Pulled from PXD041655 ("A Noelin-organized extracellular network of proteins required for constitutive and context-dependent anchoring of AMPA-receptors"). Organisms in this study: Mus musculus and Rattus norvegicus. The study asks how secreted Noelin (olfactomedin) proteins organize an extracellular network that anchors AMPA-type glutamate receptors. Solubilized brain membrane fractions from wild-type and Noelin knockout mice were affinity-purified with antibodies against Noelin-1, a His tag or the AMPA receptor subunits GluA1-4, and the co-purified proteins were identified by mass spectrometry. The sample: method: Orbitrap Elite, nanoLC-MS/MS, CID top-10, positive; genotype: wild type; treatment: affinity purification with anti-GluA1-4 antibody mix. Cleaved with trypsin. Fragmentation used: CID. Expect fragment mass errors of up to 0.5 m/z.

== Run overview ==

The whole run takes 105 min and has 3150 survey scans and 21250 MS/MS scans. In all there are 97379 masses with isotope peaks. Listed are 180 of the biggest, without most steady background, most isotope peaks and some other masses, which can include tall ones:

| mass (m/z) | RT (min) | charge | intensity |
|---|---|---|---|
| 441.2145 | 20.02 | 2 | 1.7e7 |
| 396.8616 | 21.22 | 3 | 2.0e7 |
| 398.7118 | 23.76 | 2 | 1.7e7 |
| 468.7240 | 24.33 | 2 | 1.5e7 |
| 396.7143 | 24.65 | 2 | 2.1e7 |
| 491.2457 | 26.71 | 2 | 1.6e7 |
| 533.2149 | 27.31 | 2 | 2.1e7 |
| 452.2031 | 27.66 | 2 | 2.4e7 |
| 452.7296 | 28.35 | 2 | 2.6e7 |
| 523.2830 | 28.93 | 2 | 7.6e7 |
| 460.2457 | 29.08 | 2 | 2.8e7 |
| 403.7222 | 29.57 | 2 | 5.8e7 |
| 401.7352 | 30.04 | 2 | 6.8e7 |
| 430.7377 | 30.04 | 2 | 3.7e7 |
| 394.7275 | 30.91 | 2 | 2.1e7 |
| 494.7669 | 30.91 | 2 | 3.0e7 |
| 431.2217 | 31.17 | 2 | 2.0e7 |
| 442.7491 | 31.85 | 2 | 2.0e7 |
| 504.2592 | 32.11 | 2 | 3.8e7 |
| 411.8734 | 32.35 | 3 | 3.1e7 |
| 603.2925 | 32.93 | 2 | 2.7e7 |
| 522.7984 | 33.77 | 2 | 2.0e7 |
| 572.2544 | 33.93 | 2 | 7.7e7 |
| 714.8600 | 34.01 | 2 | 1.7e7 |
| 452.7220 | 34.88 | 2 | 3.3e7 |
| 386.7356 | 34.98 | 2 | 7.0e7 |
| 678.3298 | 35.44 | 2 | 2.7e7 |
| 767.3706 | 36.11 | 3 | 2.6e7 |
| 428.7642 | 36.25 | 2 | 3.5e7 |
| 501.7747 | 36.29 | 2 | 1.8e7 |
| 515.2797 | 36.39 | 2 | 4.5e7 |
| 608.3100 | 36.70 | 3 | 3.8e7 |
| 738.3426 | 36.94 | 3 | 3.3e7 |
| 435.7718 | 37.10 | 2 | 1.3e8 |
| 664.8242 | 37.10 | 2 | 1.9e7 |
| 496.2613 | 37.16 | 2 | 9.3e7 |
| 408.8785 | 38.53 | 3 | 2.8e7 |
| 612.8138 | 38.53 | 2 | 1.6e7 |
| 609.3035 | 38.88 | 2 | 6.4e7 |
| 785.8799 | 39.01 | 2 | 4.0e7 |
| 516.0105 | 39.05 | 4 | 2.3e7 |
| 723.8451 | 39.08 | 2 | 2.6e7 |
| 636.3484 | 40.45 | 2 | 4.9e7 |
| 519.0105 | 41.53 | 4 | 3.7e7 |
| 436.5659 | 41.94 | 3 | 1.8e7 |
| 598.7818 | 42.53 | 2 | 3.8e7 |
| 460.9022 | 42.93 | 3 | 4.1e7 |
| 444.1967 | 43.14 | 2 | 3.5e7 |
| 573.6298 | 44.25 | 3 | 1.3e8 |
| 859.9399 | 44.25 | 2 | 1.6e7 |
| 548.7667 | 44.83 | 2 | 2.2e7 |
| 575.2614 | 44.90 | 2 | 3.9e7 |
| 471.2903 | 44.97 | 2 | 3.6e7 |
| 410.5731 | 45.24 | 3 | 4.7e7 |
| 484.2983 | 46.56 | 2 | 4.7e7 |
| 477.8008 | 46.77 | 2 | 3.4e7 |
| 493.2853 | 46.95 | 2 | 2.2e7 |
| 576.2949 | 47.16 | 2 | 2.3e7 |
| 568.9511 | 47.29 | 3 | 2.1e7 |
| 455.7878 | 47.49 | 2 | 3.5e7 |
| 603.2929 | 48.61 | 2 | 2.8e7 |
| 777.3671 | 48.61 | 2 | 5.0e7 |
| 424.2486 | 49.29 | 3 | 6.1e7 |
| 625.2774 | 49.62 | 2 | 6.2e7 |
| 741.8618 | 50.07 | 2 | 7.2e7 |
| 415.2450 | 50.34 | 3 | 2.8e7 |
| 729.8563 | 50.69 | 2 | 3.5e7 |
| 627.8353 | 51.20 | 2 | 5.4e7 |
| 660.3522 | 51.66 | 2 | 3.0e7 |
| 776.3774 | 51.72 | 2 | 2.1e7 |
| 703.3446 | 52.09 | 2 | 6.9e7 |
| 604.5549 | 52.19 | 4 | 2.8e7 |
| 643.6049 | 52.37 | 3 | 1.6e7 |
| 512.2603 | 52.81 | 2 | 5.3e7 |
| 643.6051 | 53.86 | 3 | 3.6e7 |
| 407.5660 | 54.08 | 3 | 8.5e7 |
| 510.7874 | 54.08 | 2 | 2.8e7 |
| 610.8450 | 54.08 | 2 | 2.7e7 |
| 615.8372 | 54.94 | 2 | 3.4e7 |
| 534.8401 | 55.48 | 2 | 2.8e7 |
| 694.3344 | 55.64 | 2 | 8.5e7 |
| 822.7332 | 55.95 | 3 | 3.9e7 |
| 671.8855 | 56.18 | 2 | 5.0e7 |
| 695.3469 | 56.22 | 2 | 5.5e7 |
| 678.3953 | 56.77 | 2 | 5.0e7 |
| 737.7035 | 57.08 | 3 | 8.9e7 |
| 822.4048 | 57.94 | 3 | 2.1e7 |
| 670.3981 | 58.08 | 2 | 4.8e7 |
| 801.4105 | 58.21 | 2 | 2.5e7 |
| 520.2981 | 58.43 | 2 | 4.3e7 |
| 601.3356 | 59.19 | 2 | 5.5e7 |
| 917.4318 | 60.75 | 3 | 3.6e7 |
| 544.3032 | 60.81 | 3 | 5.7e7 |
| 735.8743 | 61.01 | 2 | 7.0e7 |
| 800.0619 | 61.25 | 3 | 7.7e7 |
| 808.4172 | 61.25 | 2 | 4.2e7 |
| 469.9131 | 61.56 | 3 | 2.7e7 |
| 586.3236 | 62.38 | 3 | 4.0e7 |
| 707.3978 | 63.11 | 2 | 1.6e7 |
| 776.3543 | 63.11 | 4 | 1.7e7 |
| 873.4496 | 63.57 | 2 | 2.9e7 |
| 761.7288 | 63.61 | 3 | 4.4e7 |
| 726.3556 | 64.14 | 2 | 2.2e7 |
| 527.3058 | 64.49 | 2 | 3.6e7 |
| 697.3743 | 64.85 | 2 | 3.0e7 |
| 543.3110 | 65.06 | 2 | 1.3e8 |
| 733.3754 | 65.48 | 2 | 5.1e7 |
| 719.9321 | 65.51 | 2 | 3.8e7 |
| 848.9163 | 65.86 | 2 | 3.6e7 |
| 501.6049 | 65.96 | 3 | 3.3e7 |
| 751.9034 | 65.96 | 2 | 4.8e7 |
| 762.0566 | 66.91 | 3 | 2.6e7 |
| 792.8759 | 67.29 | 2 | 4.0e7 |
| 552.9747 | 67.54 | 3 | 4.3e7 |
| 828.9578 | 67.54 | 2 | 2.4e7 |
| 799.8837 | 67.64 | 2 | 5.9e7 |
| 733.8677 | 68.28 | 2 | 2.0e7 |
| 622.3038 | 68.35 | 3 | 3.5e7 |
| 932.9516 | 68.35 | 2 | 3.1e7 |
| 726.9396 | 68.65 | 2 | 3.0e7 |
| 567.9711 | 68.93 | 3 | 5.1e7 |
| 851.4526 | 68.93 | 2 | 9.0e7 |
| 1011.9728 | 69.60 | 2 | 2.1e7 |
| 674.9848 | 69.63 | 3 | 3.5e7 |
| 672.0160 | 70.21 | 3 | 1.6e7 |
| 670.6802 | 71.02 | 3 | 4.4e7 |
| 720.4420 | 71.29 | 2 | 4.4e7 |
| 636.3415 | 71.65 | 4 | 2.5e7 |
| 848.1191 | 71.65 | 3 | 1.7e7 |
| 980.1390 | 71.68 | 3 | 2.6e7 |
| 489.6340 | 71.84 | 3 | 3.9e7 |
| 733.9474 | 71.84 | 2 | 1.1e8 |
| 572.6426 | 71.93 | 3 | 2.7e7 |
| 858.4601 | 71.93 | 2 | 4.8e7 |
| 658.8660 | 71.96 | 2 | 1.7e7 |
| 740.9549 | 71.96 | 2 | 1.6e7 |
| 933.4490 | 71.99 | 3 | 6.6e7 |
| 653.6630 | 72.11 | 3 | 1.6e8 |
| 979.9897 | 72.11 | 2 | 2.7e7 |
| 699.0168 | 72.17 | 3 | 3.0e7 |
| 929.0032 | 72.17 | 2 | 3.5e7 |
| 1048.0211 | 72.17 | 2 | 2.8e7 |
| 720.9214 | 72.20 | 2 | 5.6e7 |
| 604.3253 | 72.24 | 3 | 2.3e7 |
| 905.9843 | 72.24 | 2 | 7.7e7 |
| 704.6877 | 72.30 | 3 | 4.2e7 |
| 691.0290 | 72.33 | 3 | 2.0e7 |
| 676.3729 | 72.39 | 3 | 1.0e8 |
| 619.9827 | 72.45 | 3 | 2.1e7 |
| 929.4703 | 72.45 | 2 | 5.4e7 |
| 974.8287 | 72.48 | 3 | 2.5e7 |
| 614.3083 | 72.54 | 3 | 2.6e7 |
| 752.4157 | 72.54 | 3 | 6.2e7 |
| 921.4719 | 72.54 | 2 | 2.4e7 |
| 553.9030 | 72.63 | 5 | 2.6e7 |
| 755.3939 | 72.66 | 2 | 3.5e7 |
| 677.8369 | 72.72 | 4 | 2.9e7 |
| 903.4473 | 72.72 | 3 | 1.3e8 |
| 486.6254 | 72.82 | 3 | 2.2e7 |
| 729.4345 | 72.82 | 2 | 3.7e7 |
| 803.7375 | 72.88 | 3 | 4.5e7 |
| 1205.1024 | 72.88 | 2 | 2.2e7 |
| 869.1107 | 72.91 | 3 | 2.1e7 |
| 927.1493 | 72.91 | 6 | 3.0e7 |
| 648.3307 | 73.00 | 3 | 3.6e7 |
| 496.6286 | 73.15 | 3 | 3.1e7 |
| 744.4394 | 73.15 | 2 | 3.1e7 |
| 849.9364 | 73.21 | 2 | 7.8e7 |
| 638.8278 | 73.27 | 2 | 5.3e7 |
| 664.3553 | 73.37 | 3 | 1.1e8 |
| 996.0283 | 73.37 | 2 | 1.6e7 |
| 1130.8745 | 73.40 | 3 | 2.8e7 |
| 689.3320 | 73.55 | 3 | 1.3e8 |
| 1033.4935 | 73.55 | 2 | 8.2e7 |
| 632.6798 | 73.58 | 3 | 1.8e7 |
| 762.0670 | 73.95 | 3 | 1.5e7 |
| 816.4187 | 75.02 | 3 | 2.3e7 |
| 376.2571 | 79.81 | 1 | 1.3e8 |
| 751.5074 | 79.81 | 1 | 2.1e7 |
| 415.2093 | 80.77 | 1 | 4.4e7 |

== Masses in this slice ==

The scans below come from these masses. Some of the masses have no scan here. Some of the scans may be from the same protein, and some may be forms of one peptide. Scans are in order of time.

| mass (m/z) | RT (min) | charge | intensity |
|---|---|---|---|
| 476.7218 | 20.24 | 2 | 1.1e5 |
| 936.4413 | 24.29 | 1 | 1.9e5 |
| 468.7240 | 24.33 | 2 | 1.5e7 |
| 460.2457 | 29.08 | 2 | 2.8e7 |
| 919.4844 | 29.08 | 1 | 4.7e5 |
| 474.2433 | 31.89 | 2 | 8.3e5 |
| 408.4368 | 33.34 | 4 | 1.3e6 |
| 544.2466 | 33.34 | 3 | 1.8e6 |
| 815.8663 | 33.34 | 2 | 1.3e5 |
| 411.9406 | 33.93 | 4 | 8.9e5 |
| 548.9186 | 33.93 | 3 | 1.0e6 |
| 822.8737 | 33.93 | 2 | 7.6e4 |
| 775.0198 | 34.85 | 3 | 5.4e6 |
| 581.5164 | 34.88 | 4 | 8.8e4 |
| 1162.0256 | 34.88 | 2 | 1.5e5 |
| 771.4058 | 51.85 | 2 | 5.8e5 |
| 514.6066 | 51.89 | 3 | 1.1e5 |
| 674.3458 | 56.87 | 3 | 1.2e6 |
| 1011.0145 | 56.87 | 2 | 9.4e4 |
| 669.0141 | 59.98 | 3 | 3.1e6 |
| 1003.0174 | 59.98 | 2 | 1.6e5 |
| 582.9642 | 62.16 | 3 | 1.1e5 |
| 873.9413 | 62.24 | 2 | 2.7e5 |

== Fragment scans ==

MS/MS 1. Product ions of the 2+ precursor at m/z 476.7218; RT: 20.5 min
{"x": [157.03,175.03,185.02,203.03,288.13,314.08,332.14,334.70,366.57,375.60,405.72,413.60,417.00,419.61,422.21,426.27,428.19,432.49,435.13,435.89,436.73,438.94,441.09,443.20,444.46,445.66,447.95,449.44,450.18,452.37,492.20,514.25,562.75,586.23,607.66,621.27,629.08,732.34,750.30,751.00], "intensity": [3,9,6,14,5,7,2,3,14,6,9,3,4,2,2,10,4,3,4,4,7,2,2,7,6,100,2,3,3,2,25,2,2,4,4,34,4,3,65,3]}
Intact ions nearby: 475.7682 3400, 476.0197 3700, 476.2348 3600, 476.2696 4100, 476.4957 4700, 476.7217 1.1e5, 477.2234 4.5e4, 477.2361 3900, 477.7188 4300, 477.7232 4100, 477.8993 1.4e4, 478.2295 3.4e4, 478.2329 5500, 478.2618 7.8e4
Identified fragments: y2 +IR at 288.13, y3 +M(+15.99) at 435.13, y4 +G at 492.20, y5 +E at 621.27, y6 +E at 750.30, y6^2+ at 375.60, y7^2+ +T at 426.27, b2 +TT at 203.03, b3 +E at 332.14, y1-18 at 157.03, y6-18 at 732.34, y6-18^2+ at 366.57, b2-18 at 185.02, b3-18 at 314.08, b4-18 at 443.20, y1 or a2 at 175.03
Candidate: TTEEGM(+15.99)IR
Assignment confidence: 0.99

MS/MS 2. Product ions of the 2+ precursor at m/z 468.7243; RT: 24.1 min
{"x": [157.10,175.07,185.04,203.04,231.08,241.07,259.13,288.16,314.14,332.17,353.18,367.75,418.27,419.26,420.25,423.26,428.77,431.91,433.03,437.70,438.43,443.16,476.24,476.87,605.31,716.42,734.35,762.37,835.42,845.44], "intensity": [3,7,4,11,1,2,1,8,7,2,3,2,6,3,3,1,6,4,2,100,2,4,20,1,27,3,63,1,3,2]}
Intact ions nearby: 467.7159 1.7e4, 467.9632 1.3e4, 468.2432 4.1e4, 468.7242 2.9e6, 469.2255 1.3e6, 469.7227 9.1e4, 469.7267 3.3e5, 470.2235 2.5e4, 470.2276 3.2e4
Compared with scan 1, this peptide measures about 15.99 Da lighter. The peaks in common include scan 1's b2, b3 and y2. Moved by the same mass, divided by the ion's charge: scan 1's y3 to 419.26, y4 to 476.24, y5 to 605.31, y6 to 734.35, y6^2+ to 367.75.
Identified fragments: y2 +IR at 288.16, y3 +M at 419.26, y4 +G at 476.24, y5 +E at 605.31, y6 +E at 734.35, y6^2+ at 367.75, y7 +T at 835.42, y7^2+ at 418.27, b2 +TT at 203.04, b3 +E at 332.17, b7 at 762.37, y1-18 at 157.10, y6-18 at 716.42, b2-18 at 185.04, b3-18 at 314.14, b4-18 at 443.16
Candidate: TTEEGMIR
Assignment confidence: 0.99

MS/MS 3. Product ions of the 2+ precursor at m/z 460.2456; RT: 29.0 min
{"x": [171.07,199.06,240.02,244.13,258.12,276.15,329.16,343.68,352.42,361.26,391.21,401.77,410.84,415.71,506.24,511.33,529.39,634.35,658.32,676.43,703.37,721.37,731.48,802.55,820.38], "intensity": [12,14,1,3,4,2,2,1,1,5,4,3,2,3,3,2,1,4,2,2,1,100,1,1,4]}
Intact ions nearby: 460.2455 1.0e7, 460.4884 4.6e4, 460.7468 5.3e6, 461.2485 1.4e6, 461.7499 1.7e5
Identified fragments: y2 +PK at 244.13, y3 +F at 391.21, y4 +D at 506.24, y5 +Q at 634.35, y6 +S at 721.37, y6^2+ at 361.26, y7 +V at 820.38, b2 +VV at 199.06, y6-18 at 703.37, y7-18^2+ at 401.77, b6-18 at 658.32, a2 at 171.07, a3 at 258.12
Candidate: VVSQDFPK
Assignment confidence: 0.99

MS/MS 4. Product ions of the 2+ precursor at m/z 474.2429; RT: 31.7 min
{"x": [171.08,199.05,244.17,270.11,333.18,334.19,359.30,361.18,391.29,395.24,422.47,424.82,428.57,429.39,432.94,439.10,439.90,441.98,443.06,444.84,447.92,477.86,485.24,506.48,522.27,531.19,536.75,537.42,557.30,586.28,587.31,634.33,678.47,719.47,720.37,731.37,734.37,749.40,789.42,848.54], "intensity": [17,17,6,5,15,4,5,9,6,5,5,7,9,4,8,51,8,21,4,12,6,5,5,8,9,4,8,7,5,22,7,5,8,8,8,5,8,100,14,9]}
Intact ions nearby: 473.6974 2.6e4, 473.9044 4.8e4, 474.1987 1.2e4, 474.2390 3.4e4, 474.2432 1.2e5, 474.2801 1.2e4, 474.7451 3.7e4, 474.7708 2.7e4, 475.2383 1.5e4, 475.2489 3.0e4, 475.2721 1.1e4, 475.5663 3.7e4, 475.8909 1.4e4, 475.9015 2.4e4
Against scan 3, this peptide measures about 27.99 Da heavier. The peaks in common include scan 3's b2, y2, y3, y4 and y5. Moved by the same mass: scan 3's y6 to 749.40, y7 to 848.54.
Identified fragments: y2 +PK at 244.17, y3 +F at 391.29, y4 +D at 506.48, y5 +Q at 634.33, y6 +S(+27.99) at 749.40, y7 +V at 848.54, y7^2+ at 424.82, b2 +VV at 199.05, b5 +S(+27.99)QD at 557.30, y6-18 at 731.37, a2 at 171.08
Candidate: VVS(+27.99)QDFPK
Assignment confidence: 0.90

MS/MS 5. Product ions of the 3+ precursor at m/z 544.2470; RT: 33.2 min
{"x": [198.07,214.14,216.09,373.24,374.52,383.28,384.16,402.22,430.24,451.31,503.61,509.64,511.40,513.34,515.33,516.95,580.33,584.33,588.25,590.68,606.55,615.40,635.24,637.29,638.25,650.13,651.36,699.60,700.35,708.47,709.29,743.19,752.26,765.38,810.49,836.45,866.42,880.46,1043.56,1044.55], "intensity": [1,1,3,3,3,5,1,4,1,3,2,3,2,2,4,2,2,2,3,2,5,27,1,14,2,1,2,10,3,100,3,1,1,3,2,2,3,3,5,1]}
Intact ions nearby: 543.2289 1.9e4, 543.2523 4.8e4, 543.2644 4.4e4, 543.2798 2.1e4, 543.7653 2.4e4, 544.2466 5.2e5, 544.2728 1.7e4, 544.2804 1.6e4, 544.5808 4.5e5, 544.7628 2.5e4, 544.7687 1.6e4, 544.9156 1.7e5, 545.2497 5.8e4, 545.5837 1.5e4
Identified fragments: y4 at 451.31, y6 +GE at 637.29, y7 +K at 765.38, y7^2+ at 383.28, y8 +D at 880.46, y9 +Y at 1043.56, y10^2+ +W at 615.40, y11^2+ +W at 708.47, y12^3+ +K at 515.33, b3 +SKW at 402.22, b4 +W at 588.25, b6 +YD at 866.42, b11^2+ or y11-18^2+ at 699.60, y6 isotope at 638.25, y9 isotope at 1044.55
Candidate: SKWWYDKGEC(+57.02)GSK
Assignment confidence: 0.99

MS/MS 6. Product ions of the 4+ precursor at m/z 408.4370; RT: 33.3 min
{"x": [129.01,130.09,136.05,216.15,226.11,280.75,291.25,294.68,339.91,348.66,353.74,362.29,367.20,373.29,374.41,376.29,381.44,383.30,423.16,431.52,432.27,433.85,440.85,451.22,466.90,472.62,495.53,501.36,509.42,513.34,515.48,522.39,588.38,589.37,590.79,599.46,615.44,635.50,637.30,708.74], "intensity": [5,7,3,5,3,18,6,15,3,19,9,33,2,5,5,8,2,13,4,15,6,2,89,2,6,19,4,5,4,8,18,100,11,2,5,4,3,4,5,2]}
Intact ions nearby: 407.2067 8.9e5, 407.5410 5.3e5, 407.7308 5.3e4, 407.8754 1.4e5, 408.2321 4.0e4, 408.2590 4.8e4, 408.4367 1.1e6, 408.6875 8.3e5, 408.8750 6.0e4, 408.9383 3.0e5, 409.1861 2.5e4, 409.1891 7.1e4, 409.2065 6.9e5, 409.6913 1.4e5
Same neutral mass as scan 5, in a different charge state and at about the same time. Recurring here: that scan's b4, y4, y6, y7^2+, y10^2+ and y12^3+.
Identified fragments: y3 +GSK at 291.25, y4 +C(+57.02) at 451.22, y6 +GE at 637.30, y7^2+ +K at 383.30, y8^2+ +D at 440.85, y9^2+ +Y at 522.39, y9^3+ at 348.66, y10^2+ +W at 615.44, y11^3+ +W at 472.62, y12^3+ +K at 515.48, b4 at 588.38, b5^2+ +Y at 376.29, b6^2+ +D at 433.85, b9^2+ +KGE at 590.79, y1-17 at 130.09, imm. Y at 136.05, b4 isotope at 589.37
Candidate: SKWWYDKGEC(+57.02)GSK
Assignment confidence: 0.99

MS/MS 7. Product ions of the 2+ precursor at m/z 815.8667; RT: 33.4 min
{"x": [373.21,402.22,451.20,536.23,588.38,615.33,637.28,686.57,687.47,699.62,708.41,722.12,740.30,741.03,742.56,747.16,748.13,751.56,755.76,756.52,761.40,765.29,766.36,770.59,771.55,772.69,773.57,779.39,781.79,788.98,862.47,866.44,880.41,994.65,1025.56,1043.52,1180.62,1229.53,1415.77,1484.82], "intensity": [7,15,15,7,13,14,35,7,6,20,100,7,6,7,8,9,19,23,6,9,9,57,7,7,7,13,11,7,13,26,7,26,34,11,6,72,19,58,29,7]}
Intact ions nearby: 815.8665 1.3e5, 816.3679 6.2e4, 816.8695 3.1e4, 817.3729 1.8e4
Same neutral mass as scan 6, in a different charge state and at about the same time. Shared peaks include that scan's b4, y4, y6 and y10^2+.
Identified fragments: y4 at 451.20, y6 +GE at 637.28, y7 +K at 765.29, y8 +D at 880.41, y9 +Y at 1043.52, y10 +W at 1229.53, y10^2+ at 615.33, y11 +W at 1415.77, y11^2+ at 708.41, y12^2+ +K at 772.69, b3 +SKW at 402.22, b4 +W at 588.38, b5 +Y at 751.56, b6 +D at 866.44, b7 +K at 994.65, b9 +GE at 1180.62, b12 +C(+57.02)GS at 1484.82, y8-18 at 862.47, y9-18 at 1025.56, b11^2+ or y11-18^2+ at 699.62, y7 isotope at 766.36
Candidate: SKWWYDKGEC(+57.02)GSK
Assignment confidence: 0.99

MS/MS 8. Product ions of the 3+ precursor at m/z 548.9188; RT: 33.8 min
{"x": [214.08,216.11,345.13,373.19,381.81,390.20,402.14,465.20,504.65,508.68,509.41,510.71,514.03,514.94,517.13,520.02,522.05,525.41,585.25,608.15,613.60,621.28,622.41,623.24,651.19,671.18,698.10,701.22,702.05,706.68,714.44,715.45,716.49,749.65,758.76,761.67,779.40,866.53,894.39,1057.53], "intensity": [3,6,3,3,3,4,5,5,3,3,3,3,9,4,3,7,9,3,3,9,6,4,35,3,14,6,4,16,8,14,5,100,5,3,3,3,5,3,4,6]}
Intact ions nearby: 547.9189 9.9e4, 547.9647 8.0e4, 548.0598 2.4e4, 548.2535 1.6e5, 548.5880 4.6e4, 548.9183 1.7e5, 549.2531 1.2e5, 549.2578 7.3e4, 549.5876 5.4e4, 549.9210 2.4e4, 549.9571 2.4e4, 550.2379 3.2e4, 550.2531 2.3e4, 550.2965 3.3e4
Relative to scan 5, the neutral mass is about 14.02 Da heavier. The peaks in common include that scan's b3. Moved by the same mass, divided by the ion's charge: scan 5's y4 to 465.20, y6 to 651.19, y7^2+ to 390.20, y8 to 894.39, y9 to 1057.53.
Identified fragments: y4 at 465.20, y6 +GE at 651.19, y7^2+ +K at 390.20, y8 +D at 894.39, y9 +Y at 1057.53, y10^2+ +W at 622.41, y11^2+ +W at 715.45, b3 +SKW at 402.14, y12-18^3+ at 514.03, b11^2+ or y11-18^2+ at 706.68
Candidate: SKWWYDKGEC(+71.04)GSK
Assignment confidence: 0.70

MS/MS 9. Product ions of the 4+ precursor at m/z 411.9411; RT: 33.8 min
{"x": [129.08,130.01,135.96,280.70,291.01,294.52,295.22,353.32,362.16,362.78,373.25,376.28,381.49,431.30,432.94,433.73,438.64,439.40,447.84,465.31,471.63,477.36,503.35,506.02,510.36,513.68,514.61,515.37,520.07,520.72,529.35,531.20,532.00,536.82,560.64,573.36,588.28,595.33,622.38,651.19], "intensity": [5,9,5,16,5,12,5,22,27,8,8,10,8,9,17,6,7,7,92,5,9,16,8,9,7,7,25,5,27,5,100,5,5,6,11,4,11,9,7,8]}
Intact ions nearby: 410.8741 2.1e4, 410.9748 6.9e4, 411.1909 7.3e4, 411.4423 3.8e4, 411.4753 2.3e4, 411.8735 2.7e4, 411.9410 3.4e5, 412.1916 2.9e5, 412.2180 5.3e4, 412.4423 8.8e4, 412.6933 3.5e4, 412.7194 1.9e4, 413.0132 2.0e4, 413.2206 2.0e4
Relative to scan 5, the neutral mass is about 14.02 Da heavier. Recurring here: scan 5's b4. Moved by the same mass, divided by the ion's charge: that scan's y4 to 465.31, y6 to 651.19, y10^2+ to 622.38.
Identified fragments: y4 at 465.31, y6 +GE at 651.19, y8^2+ +DK at 447.84, y9^2+ +Y at 529.35, y9^3+ at 353.32, y10^2+ +W at 622.38, y11^3+ +W at 477.36, b4 at 588.28, b5^2+ +Y at 376.28, y1-18 at 129.08, y1-17 at 130.01, imm. Y at 135.96
Candidate: SKWWYDKGEC(+71.04)GSK
Assignment confidence: 0.65

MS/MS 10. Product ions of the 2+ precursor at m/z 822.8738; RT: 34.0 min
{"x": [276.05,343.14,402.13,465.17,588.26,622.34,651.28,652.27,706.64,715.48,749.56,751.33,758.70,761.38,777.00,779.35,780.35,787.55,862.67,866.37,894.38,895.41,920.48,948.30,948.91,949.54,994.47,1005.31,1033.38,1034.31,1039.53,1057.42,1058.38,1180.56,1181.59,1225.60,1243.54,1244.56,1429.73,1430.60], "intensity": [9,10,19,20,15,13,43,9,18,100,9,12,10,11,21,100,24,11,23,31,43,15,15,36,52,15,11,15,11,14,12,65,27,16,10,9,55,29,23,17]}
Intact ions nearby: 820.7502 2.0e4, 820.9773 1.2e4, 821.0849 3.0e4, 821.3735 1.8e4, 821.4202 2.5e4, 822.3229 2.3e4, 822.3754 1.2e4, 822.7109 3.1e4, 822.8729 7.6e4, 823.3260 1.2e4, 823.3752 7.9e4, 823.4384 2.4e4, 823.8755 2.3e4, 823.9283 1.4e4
Relative to scan 5, this peptide measures about 14.01 Da heavier. Shared peaks include that scan's b3, b4 and b6. Shifted by that mass: scan 5's y4 to 465.17, y6 to 651.28, y7 to 779.35, y8 to 894.38, y9 to 1057.42.
Identified fragments: y4 at 465.17, y6 +GE at 651.28, y7 +K at 779.35, y8 +D at 894.38, y9 +Y at 1057.42, y10 +W at 1243.54, y10^2+ at 622.34, y11 +W at 1429.73, y11^2+ at 715.48, b3 +SKW at 402.13, b4 +W at 588.26, b5 +Y at 751.33, b6 +D at 866.37, b7 +K at 994.47, b9 +GE at 1180.56, y7-18 at 761.38, y9-18 at 1039.53, y10-18 at 1225.60, b8-18 at 1033.38, y6 isotope at 652.27, y7 isotope at 780.35, y8 isotope at 895.41, y9 isotope at 1058.38, b9 isotope at 1181.59, y10 isotope at 1244.56, y11 isotope at 1430.60
Candidate: SKWWYDKGEC(+71.04)GSK
Assignment confidence: 0.70

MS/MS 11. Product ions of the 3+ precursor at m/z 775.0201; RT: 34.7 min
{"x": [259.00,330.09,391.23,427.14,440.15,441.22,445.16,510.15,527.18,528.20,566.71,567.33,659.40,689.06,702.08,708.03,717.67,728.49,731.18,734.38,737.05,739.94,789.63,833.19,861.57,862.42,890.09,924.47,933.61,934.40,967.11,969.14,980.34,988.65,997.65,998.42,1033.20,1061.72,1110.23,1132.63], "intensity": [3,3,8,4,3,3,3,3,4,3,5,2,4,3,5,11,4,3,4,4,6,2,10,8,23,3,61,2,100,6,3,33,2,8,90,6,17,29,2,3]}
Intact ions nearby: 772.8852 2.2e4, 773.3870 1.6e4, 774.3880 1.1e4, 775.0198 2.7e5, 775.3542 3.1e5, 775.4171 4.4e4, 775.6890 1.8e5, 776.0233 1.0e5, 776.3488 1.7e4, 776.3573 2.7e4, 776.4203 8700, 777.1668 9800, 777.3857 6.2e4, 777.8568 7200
Identified fragments: y3 +FPK at 391.23, y10 at 1132.63, y15^2+ at 789.63, y16^2+ +S at 833.19, y17^2+ +G at 861.57, y18^2+ +G at 890.09, y19^2+ +S at 933.61, y20^2+ +A at 969.14, y21^2+ +G at 997.65, y22^2+ +A at 1033.20, y23^2+ +G at 1061.72, y23^3+ at 708.03, b3 +NSG at 259.00, b4 +A at 330.09, b22^2+ at 967.11, b6-18 at 440.15, b7-18 at 527.18
Candidate: NSGAGASGGSGSGEN(+0.98)GRVVSQDFPK
Assignment confidence: 0.95

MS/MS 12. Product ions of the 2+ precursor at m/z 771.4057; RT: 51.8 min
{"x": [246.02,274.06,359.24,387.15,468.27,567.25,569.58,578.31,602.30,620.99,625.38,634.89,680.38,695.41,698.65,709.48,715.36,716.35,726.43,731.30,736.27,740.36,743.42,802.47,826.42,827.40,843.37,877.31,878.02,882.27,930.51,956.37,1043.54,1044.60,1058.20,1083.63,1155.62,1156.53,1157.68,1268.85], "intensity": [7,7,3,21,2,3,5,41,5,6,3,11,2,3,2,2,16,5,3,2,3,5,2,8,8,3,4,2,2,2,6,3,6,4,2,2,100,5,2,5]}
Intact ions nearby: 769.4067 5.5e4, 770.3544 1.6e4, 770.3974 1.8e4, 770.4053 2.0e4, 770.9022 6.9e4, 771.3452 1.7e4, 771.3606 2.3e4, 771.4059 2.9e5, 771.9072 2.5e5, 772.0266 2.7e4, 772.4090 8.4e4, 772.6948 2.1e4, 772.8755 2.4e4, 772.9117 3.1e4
Identified fragments: y5 at 602.30, y6 +I at 715.36, y7 +S at 802.47, y8 +Q at 930.51, y10 +PQ at 1155.62, y10^2+ at 578.31, y11^2+ +I at 634.89, b2 +C(+57.02)L at 274.06, b3 +I at 387.15, b6 +PQQ at 740.36, b7 +S at 827.40, a2 at 246.02, y6 isotope at 716.35, y10 isotope at 1156.53
Candidate: C(+57.02)LIPQQSINEAIR
Assignment confidence: 0.99

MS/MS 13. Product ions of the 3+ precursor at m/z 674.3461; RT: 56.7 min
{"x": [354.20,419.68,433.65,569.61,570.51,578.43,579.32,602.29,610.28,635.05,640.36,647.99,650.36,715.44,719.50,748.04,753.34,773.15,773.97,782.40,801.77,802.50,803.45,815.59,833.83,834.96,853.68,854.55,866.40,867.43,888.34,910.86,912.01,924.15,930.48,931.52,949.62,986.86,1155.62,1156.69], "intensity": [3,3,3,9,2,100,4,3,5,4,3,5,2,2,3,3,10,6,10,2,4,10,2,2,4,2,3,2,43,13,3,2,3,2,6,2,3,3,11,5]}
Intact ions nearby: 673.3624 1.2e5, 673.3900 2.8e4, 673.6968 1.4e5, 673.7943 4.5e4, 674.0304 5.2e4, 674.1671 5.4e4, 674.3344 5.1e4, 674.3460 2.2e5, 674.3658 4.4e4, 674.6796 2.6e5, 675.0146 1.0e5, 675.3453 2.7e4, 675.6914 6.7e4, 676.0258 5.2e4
Relative to scan 12, this peptide measures about 479.22 Da heavier. Shared peaks include scan 12's y5, y6, y7, y8, y10, y10^2+ and y11^2+. Moved by the same mass: that scan's b2 to 753.34 (b6 here), b3 to 866.40 (b7 here).
Identified fragments: y5 at 602.29, y6 +I at 715.44, y7 +S at 802.50, y8 +Q at 930.48, y10 +PQ at 1155.62, y10^2+ at 578.43, y11^2+ +I at 635.05, b5 at 640.36, b6 +L at 753.34, b7 +I at 866.40, b10^2+ +PQQ at 610.28, b16^2+ at 924.15, y10-18^2+ or y10-17^2+ at 569.61, y7 isotope at 803.45, y8 isotope at 931.52, y10 isotope at 1156.69
Candidate: M(+15.99)KGFC(+57.02)LIPQQSINEAIR
Assignment confidence: 0.99

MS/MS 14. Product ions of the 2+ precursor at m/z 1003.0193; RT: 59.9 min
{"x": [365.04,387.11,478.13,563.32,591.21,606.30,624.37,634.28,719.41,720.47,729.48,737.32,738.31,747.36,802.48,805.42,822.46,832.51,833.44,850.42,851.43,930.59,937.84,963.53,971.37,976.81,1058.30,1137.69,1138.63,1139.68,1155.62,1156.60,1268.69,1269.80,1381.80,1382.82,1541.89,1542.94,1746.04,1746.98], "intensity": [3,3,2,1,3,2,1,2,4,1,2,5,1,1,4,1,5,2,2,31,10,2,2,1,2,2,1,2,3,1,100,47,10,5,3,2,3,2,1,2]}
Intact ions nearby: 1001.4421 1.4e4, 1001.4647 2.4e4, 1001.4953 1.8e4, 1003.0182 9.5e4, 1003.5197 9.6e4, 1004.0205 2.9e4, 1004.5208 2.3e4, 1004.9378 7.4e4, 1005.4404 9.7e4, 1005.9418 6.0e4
Against scan 13, this peptide measures about 15.99 Da lighter. Recurring here: scan 13's y7 and y10. Shifted by that mass: scan 13's b6 to 737.32, b7 to 850.42.
Identified fragments: y7 at 802.48, y10 +PQQ at 1155.62, y11 +I at 1268.69, y12 +L at 1381.80, y13 +C(+57.02) at 1541.89, b6 at 737.32, b7 +I at 850.42, y10-17 at 1138.63, b5-18 at 606.30, b6-18 at 719.41, b7-18 at 832.51, a7 at 822.46, b6 isotope at 738.31, b7 isotope at 851.43, y10-17 isotope at 1139.68, y10 isotope at 1156.60, y11 isotope at 1269.80, y12 isotope at 1382.82, y13 isotope at 1542.94
Candidate: MKGFC(+57.02)LIPQQSINEAIR
Assignment confidence: 0.99

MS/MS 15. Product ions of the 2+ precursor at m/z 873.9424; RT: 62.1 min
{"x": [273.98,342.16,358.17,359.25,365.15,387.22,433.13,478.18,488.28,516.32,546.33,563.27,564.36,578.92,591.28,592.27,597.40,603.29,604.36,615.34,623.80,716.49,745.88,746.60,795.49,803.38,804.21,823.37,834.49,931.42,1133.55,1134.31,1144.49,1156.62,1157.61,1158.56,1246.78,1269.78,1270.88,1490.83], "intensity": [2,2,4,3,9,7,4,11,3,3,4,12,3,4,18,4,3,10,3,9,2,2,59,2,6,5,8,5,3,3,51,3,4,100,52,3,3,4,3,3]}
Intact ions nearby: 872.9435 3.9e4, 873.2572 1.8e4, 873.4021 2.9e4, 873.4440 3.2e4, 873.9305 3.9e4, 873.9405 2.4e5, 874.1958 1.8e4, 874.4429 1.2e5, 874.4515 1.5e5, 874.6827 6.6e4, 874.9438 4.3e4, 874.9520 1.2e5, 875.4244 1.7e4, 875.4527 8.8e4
Identified fragments: y3 +AIR at 359.25, y4 +E at 488.28, y5 +N(+0.98) at 603.29, y6 +I at 716.49, y7 +S at 803.38, y8 +Q at 931.42, y10 +PQ at 1156.62, y10^2+ at 578.92, y11 +I at 1269.78, b3 +GFC(+57.02) at 365.15, b4 +L at 478.18, b5 +I at 591.28, b10 at 1144.49, y3-17 at 342.16, a5 at 563.27, b5 isotope at 592.27, y5 isotope at 604.36, y10 isotope at 1157.61, y11 isotope at 1270.88
Candidate: GFC(+57.02)LIPQQSIN(+0.98)EAIR
Assignment confidence: 0.99

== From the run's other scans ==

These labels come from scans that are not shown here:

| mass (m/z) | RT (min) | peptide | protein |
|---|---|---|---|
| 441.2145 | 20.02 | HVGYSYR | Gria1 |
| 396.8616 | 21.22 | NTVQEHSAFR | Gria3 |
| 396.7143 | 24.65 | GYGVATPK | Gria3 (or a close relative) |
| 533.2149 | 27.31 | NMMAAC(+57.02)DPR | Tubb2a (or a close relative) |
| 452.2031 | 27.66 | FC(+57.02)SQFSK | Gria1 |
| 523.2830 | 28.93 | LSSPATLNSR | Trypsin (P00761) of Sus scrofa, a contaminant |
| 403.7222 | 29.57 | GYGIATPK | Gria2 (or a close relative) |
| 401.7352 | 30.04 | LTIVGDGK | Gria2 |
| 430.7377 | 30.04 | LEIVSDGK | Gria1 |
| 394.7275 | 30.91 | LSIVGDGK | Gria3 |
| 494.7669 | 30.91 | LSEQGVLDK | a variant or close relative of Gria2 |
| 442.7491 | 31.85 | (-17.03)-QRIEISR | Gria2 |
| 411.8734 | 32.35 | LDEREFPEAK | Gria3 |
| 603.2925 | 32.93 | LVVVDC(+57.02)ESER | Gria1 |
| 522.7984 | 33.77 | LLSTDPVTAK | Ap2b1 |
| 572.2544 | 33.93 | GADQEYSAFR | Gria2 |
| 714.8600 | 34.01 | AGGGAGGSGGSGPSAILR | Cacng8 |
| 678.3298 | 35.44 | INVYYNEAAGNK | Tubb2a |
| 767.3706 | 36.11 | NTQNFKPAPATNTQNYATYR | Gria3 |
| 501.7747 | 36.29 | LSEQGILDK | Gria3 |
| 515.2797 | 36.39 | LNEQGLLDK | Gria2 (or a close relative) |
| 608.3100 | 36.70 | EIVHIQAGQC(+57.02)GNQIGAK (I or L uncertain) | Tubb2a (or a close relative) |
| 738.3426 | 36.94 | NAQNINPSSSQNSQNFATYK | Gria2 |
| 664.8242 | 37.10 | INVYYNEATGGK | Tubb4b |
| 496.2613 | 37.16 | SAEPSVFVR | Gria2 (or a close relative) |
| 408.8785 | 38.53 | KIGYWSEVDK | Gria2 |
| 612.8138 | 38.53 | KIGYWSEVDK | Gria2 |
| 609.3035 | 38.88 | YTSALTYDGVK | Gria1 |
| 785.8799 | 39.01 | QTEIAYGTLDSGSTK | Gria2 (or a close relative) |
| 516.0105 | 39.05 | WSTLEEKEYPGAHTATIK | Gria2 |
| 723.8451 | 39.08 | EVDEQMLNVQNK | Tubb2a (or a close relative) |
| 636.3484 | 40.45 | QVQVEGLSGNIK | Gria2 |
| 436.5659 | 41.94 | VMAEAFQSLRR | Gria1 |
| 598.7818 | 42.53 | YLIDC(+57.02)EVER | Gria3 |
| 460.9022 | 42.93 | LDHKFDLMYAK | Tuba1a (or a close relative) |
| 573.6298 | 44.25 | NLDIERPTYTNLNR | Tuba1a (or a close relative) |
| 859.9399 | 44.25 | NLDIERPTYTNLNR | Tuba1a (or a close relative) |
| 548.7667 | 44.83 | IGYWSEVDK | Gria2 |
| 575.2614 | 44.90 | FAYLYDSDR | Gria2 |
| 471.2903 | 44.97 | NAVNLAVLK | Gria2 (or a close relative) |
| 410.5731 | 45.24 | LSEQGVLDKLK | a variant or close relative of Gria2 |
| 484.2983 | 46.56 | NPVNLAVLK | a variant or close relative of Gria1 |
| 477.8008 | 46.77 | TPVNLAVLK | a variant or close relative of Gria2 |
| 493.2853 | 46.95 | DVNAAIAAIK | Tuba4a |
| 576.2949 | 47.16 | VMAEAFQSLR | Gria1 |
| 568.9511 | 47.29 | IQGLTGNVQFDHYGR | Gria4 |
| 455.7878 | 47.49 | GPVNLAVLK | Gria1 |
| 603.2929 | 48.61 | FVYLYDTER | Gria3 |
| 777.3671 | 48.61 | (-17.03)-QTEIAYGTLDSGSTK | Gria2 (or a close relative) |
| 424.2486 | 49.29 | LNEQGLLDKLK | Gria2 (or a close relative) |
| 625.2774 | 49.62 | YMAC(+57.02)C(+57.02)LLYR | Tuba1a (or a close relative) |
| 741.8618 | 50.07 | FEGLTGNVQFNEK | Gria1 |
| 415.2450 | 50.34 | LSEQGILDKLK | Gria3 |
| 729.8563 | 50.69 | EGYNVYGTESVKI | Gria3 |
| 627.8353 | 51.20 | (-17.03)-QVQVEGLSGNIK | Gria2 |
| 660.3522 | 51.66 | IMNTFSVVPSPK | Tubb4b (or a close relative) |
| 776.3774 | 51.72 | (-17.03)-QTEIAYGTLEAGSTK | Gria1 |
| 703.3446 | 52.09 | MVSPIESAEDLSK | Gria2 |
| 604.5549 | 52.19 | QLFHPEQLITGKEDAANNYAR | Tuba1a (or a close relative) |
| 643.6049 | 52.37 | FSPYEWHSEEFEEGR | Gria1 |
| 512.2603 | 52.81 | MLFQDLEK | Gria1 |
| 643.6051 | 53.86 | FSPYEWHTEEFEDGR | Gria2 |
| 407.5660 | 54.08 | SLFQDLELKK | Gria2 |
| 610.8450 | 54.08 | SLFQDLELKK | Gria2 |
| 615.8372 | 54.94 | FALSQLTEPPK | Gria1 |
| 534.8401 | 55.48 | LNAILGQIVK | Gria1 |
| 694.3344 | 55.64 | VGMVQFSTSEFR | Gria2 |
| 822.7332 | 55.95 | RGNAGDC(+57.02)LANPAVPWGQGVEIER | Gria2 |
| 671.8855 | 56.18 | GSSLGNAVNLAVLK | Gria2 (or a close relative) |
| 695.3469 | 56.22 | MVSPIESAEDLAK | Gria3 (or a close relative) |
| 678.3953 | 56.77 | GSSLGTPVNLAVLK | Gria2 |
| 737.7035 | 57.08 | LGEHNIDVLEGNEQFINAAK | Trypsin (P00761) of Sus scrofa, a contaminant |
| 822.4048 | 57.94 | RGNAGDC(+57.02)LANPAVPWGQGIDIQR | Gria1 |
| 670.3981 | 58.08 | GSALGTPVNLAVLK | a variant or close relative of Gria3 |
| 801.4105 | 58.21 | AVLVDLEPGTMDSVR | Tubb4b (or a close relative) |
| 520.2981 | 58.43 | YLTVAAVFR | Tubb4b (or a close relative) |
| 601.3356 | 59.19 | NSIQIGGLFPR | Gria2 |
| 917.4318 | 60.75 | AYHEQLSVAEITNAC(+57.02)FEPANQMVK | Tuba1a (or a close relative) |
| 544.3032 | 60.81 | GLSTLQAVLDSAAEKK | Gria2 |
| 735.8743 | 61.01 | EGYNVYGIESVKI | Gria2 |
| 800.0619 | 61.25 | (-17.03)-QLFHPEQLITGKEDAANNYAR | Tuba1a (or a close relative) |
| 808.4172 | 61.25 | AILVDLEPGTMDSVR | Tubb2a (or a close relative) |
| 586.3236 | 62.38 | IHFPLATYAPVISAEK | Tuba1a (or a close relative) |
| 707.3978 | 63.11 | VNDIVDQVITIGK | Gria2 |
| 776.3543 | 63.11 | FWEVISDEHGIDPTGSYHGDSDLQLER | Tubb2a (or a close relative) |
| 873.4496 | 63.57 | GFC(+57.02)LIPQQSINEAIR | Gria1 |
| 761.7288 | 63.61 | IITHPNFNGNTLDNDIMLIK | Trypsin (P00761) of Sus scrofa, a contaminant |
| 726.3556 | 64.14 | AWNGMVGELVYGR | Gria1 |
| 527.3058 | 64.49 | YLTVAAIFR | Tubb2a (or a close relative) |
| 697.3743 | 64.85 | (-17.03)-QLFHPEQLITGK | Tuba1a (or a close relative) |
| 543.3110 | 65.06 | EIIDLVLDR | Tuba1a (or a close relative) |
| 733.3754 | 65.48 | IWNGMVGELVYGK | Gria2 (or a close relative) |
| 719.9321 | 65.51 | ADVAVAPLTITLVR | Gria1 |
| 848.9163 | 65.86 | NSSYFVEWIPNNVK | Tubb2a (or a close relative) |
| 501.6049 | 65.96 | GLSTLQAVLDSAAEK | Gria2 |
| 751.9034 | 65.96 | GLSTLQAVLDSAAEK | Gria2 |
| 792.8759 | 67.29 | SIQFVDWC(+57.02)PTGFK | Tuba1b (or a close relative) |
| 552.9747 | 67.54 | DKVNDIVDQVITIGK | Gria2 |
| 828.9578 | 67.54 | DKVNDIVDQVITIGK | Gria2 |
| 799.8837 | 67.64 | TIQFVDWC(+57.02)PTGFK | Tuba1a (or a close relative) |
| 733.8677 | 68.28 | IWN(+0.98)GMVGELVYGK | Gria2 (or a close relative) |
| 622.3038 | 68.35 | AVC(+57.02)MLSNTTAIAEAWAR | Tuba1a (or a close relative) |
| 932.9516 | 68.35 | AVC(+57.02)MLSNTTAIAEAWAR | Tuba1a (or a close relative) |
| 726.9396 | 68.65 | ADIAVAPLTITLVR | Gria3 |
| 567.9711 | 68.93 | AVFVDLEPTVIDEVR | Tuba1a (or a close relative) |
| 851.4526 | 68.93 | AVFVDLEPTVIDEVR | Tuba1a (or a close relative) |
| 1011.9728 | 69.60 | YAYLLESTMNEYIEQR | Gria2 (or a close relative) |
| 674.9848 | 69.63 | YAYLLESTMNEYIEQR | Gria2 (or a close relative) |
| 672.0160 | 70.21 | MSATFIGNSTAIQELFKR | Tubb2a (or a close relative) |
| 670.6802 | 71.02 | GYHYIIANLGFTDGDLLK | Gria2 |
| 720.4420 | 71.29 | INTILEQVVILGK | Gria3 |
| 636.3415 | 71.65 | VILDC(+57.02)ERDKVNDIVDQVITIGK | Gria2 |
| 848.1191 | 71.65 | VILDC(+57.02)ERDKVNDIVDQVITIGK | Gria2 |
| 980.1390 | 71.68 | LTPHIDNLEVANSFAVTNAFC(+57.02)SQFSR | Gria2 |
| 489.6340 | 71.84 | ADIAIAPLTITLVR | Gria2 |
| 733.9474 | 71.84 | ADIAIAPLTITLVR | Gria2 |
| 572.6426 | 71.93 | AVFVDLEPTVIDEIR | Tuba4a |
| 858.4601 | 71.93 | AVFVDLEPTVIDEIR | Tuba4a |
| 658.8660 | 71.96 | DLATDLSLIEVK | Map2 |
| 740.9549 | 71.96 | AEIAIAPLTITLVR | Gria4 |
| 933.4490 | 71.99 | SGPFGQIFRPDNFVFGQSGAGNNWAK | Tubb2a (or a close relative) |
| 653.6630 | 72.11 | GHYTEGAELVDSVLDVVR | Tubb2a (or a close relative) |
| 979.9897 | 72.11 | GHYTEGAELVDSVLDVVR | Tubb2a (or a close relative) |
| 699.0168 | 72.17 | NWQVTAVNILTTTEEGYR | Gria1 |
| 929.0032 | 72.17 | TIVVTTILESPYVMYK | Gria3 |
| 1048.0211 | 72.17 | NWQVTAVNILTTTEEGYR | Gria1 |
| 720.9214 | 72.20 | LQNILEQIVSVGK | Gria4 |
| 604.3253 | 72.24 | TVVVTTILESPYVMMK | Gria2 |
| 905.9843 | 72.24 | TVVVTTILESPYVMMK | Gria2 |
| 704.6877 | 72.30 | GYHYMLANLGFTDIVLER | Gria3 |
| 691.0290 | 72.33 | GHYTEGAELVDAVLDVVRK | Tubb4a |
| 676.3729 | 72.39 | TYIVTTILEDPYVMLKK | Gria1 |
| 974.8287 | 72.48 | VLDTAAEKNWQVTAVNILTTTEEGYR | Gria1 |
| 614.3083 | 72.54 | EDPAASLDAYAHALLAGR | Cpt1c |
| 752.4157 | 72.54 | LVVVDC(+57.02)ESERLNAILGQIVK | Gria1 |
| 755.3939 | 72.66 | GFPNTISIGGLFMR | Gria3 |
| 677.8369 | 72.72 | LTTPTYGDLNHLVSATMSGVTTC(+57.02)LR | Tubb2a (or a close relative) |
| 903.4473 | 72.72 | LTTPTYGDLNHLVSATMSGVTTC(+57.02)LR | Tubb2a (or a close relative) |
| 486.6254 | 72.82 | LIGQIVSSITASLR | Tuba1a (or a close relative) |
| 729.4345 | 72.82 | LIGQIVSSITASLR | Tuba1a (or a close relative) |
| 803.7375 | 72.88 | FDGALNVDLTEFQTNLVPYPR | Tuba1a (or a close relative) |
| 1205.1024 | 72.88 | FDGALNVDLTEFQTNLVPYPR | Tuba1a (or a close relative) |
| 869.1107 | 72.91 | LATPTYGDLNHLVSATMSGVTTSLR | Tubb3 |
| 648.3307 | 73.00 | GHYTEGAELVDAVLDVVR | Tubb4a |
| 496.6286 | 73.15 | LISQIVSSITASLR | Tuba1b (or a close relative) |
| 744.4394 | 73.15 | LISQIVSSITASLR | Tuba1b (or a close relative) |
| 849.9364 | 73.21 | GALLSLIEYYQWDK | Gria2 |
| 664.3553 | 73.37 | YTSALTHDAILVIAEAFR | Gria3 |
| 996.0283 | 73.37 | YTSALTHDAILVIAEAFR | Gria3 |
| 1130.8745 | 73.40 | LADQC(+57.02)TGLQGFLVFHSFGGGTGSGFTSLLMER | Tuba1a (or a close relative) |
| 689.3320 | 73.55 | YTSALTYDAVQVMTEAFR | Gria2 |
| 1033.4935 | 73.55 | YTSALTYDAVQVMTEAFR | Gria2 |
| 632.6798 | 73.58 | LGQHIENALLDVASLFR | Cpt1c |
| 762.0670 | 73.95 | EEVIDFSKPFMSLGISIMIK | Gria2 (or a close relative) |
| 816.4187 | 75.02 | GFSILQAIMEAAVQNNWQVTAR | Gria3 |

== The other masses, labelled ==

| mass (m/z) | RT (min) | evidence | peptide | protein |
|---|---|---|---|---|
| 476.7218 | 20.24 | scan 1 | TTEEGM(+15.99)IR | Gria1 |
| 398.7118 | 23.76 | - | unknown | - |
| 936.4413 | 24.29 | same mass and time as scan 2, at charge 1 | TTEEGMIR | Gria1 |
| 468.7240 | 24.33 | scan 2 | TTEEGMIR | Gria1 |
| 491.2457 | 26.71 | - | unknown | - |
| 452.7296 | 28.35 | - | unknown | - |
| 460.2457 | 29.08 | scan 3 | VVSQDFPK | Gria1 |
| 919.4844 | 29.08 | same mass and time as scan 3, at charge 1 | VVSQDFPK | Gria1 |
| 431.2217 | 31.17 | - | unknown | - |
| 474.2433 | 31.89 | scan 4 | VVS(+27.99)QDFPK | Gria1 |
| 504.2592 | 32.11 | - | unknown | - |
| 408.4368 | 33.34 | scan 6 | SKWWYDKGEC(+57.02)GSK | Gria1 |
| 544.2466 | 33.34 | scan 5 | SKWWYDKGEC(+57.02)GSK | Gria1 |
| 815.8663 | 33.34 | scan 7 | SKWWYDKGEC(+57.02)GSK | Gria1 |
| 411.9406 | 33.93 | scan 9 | SKWWYDKGEC(+71.04)GSK (uncertain) | Gria1, if the peptide is right |
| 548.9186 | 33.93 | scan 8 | SKWWYDKGEC(+71.04)GSK (uncertain) | Gria1, if the peptide is right |
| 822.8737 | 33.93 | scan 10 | SKWWYDKGEC(+71.04)GSK (uncertain) | Gria1, if the peptide is right |
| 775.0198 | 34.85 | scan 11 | NSGAGASGGSGSGEN(+0.98)GRVVSQDFPK | Gria1 |
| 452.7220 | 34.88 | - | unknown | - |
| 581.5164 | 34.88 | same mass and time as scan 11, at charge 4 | NSGAGASGGSGSGEN(+0.98)GRVVSQDFPK | Gria1 |
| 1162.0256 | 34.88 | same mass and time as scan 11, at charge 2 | NSGAGASGGSGSGEN(+0.98)GRVVSQDFPK | Gria1 |
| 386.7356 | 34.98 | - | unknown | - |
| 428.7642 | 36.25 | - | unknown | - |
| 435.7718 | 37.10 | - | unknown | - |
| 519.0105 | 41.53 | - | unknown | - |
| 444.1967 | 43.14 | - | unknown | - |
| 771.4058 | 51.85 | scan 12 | C(+57.02)LIPQQSINEAIR | Gria1 |
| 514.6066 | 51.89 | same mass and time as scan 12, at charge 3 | C(+57.02)LIPQQSINEAIR | Gria1 |
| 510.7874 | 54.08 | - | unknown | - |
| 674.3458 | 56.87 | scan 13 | M(+15.99)KGFC(+57.02)LIPQQSINEAIR | Gria1 |
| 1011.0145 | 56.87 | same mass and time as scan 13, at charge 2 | M(+15.99)KGFC(+57.02)LIPQQSINEAIR | Gria1 |
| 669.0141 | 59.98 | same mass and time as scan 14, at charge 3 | MKGFC(+57.02)LIPQQSINEAIR | Gria1 |
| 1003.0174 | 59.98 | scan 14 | MKGFC(+57.02)LIPQQSINEAIR | Gria1 |
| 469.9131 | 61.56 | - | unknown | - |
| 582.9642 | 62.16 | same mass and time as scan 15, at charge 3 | GFC(+57.02)LIPQQSIN(+0.98)EAIR | Gria1 |
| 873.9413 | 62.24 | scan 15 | GFC(+57.02)LIPQQSIN(+0.98)EAIR | Gria1 |
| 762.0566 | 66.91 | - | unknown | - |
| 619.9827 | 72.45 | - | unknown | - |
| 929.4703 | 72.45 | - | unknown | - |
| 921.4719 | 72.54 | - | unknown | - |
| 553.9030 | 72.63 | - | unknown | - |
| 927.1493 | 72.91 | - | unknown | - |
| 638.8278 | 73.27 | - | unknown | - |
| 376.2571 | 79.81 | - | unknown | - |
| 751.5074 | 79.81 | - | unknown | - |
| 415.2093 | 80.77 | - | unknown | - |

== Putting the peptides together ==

- Scans 1, 2, 3, 4, 5, 6, 7, 11, 12, 13, 14 and 15: 7 peptides of Glutamate receptor 1 (Gria1, P23818). These scans cover residues 699-706, 778-790, 839-855 and 862-886 of its 907 residues. Scans 8, 9 and 10 may belong here too.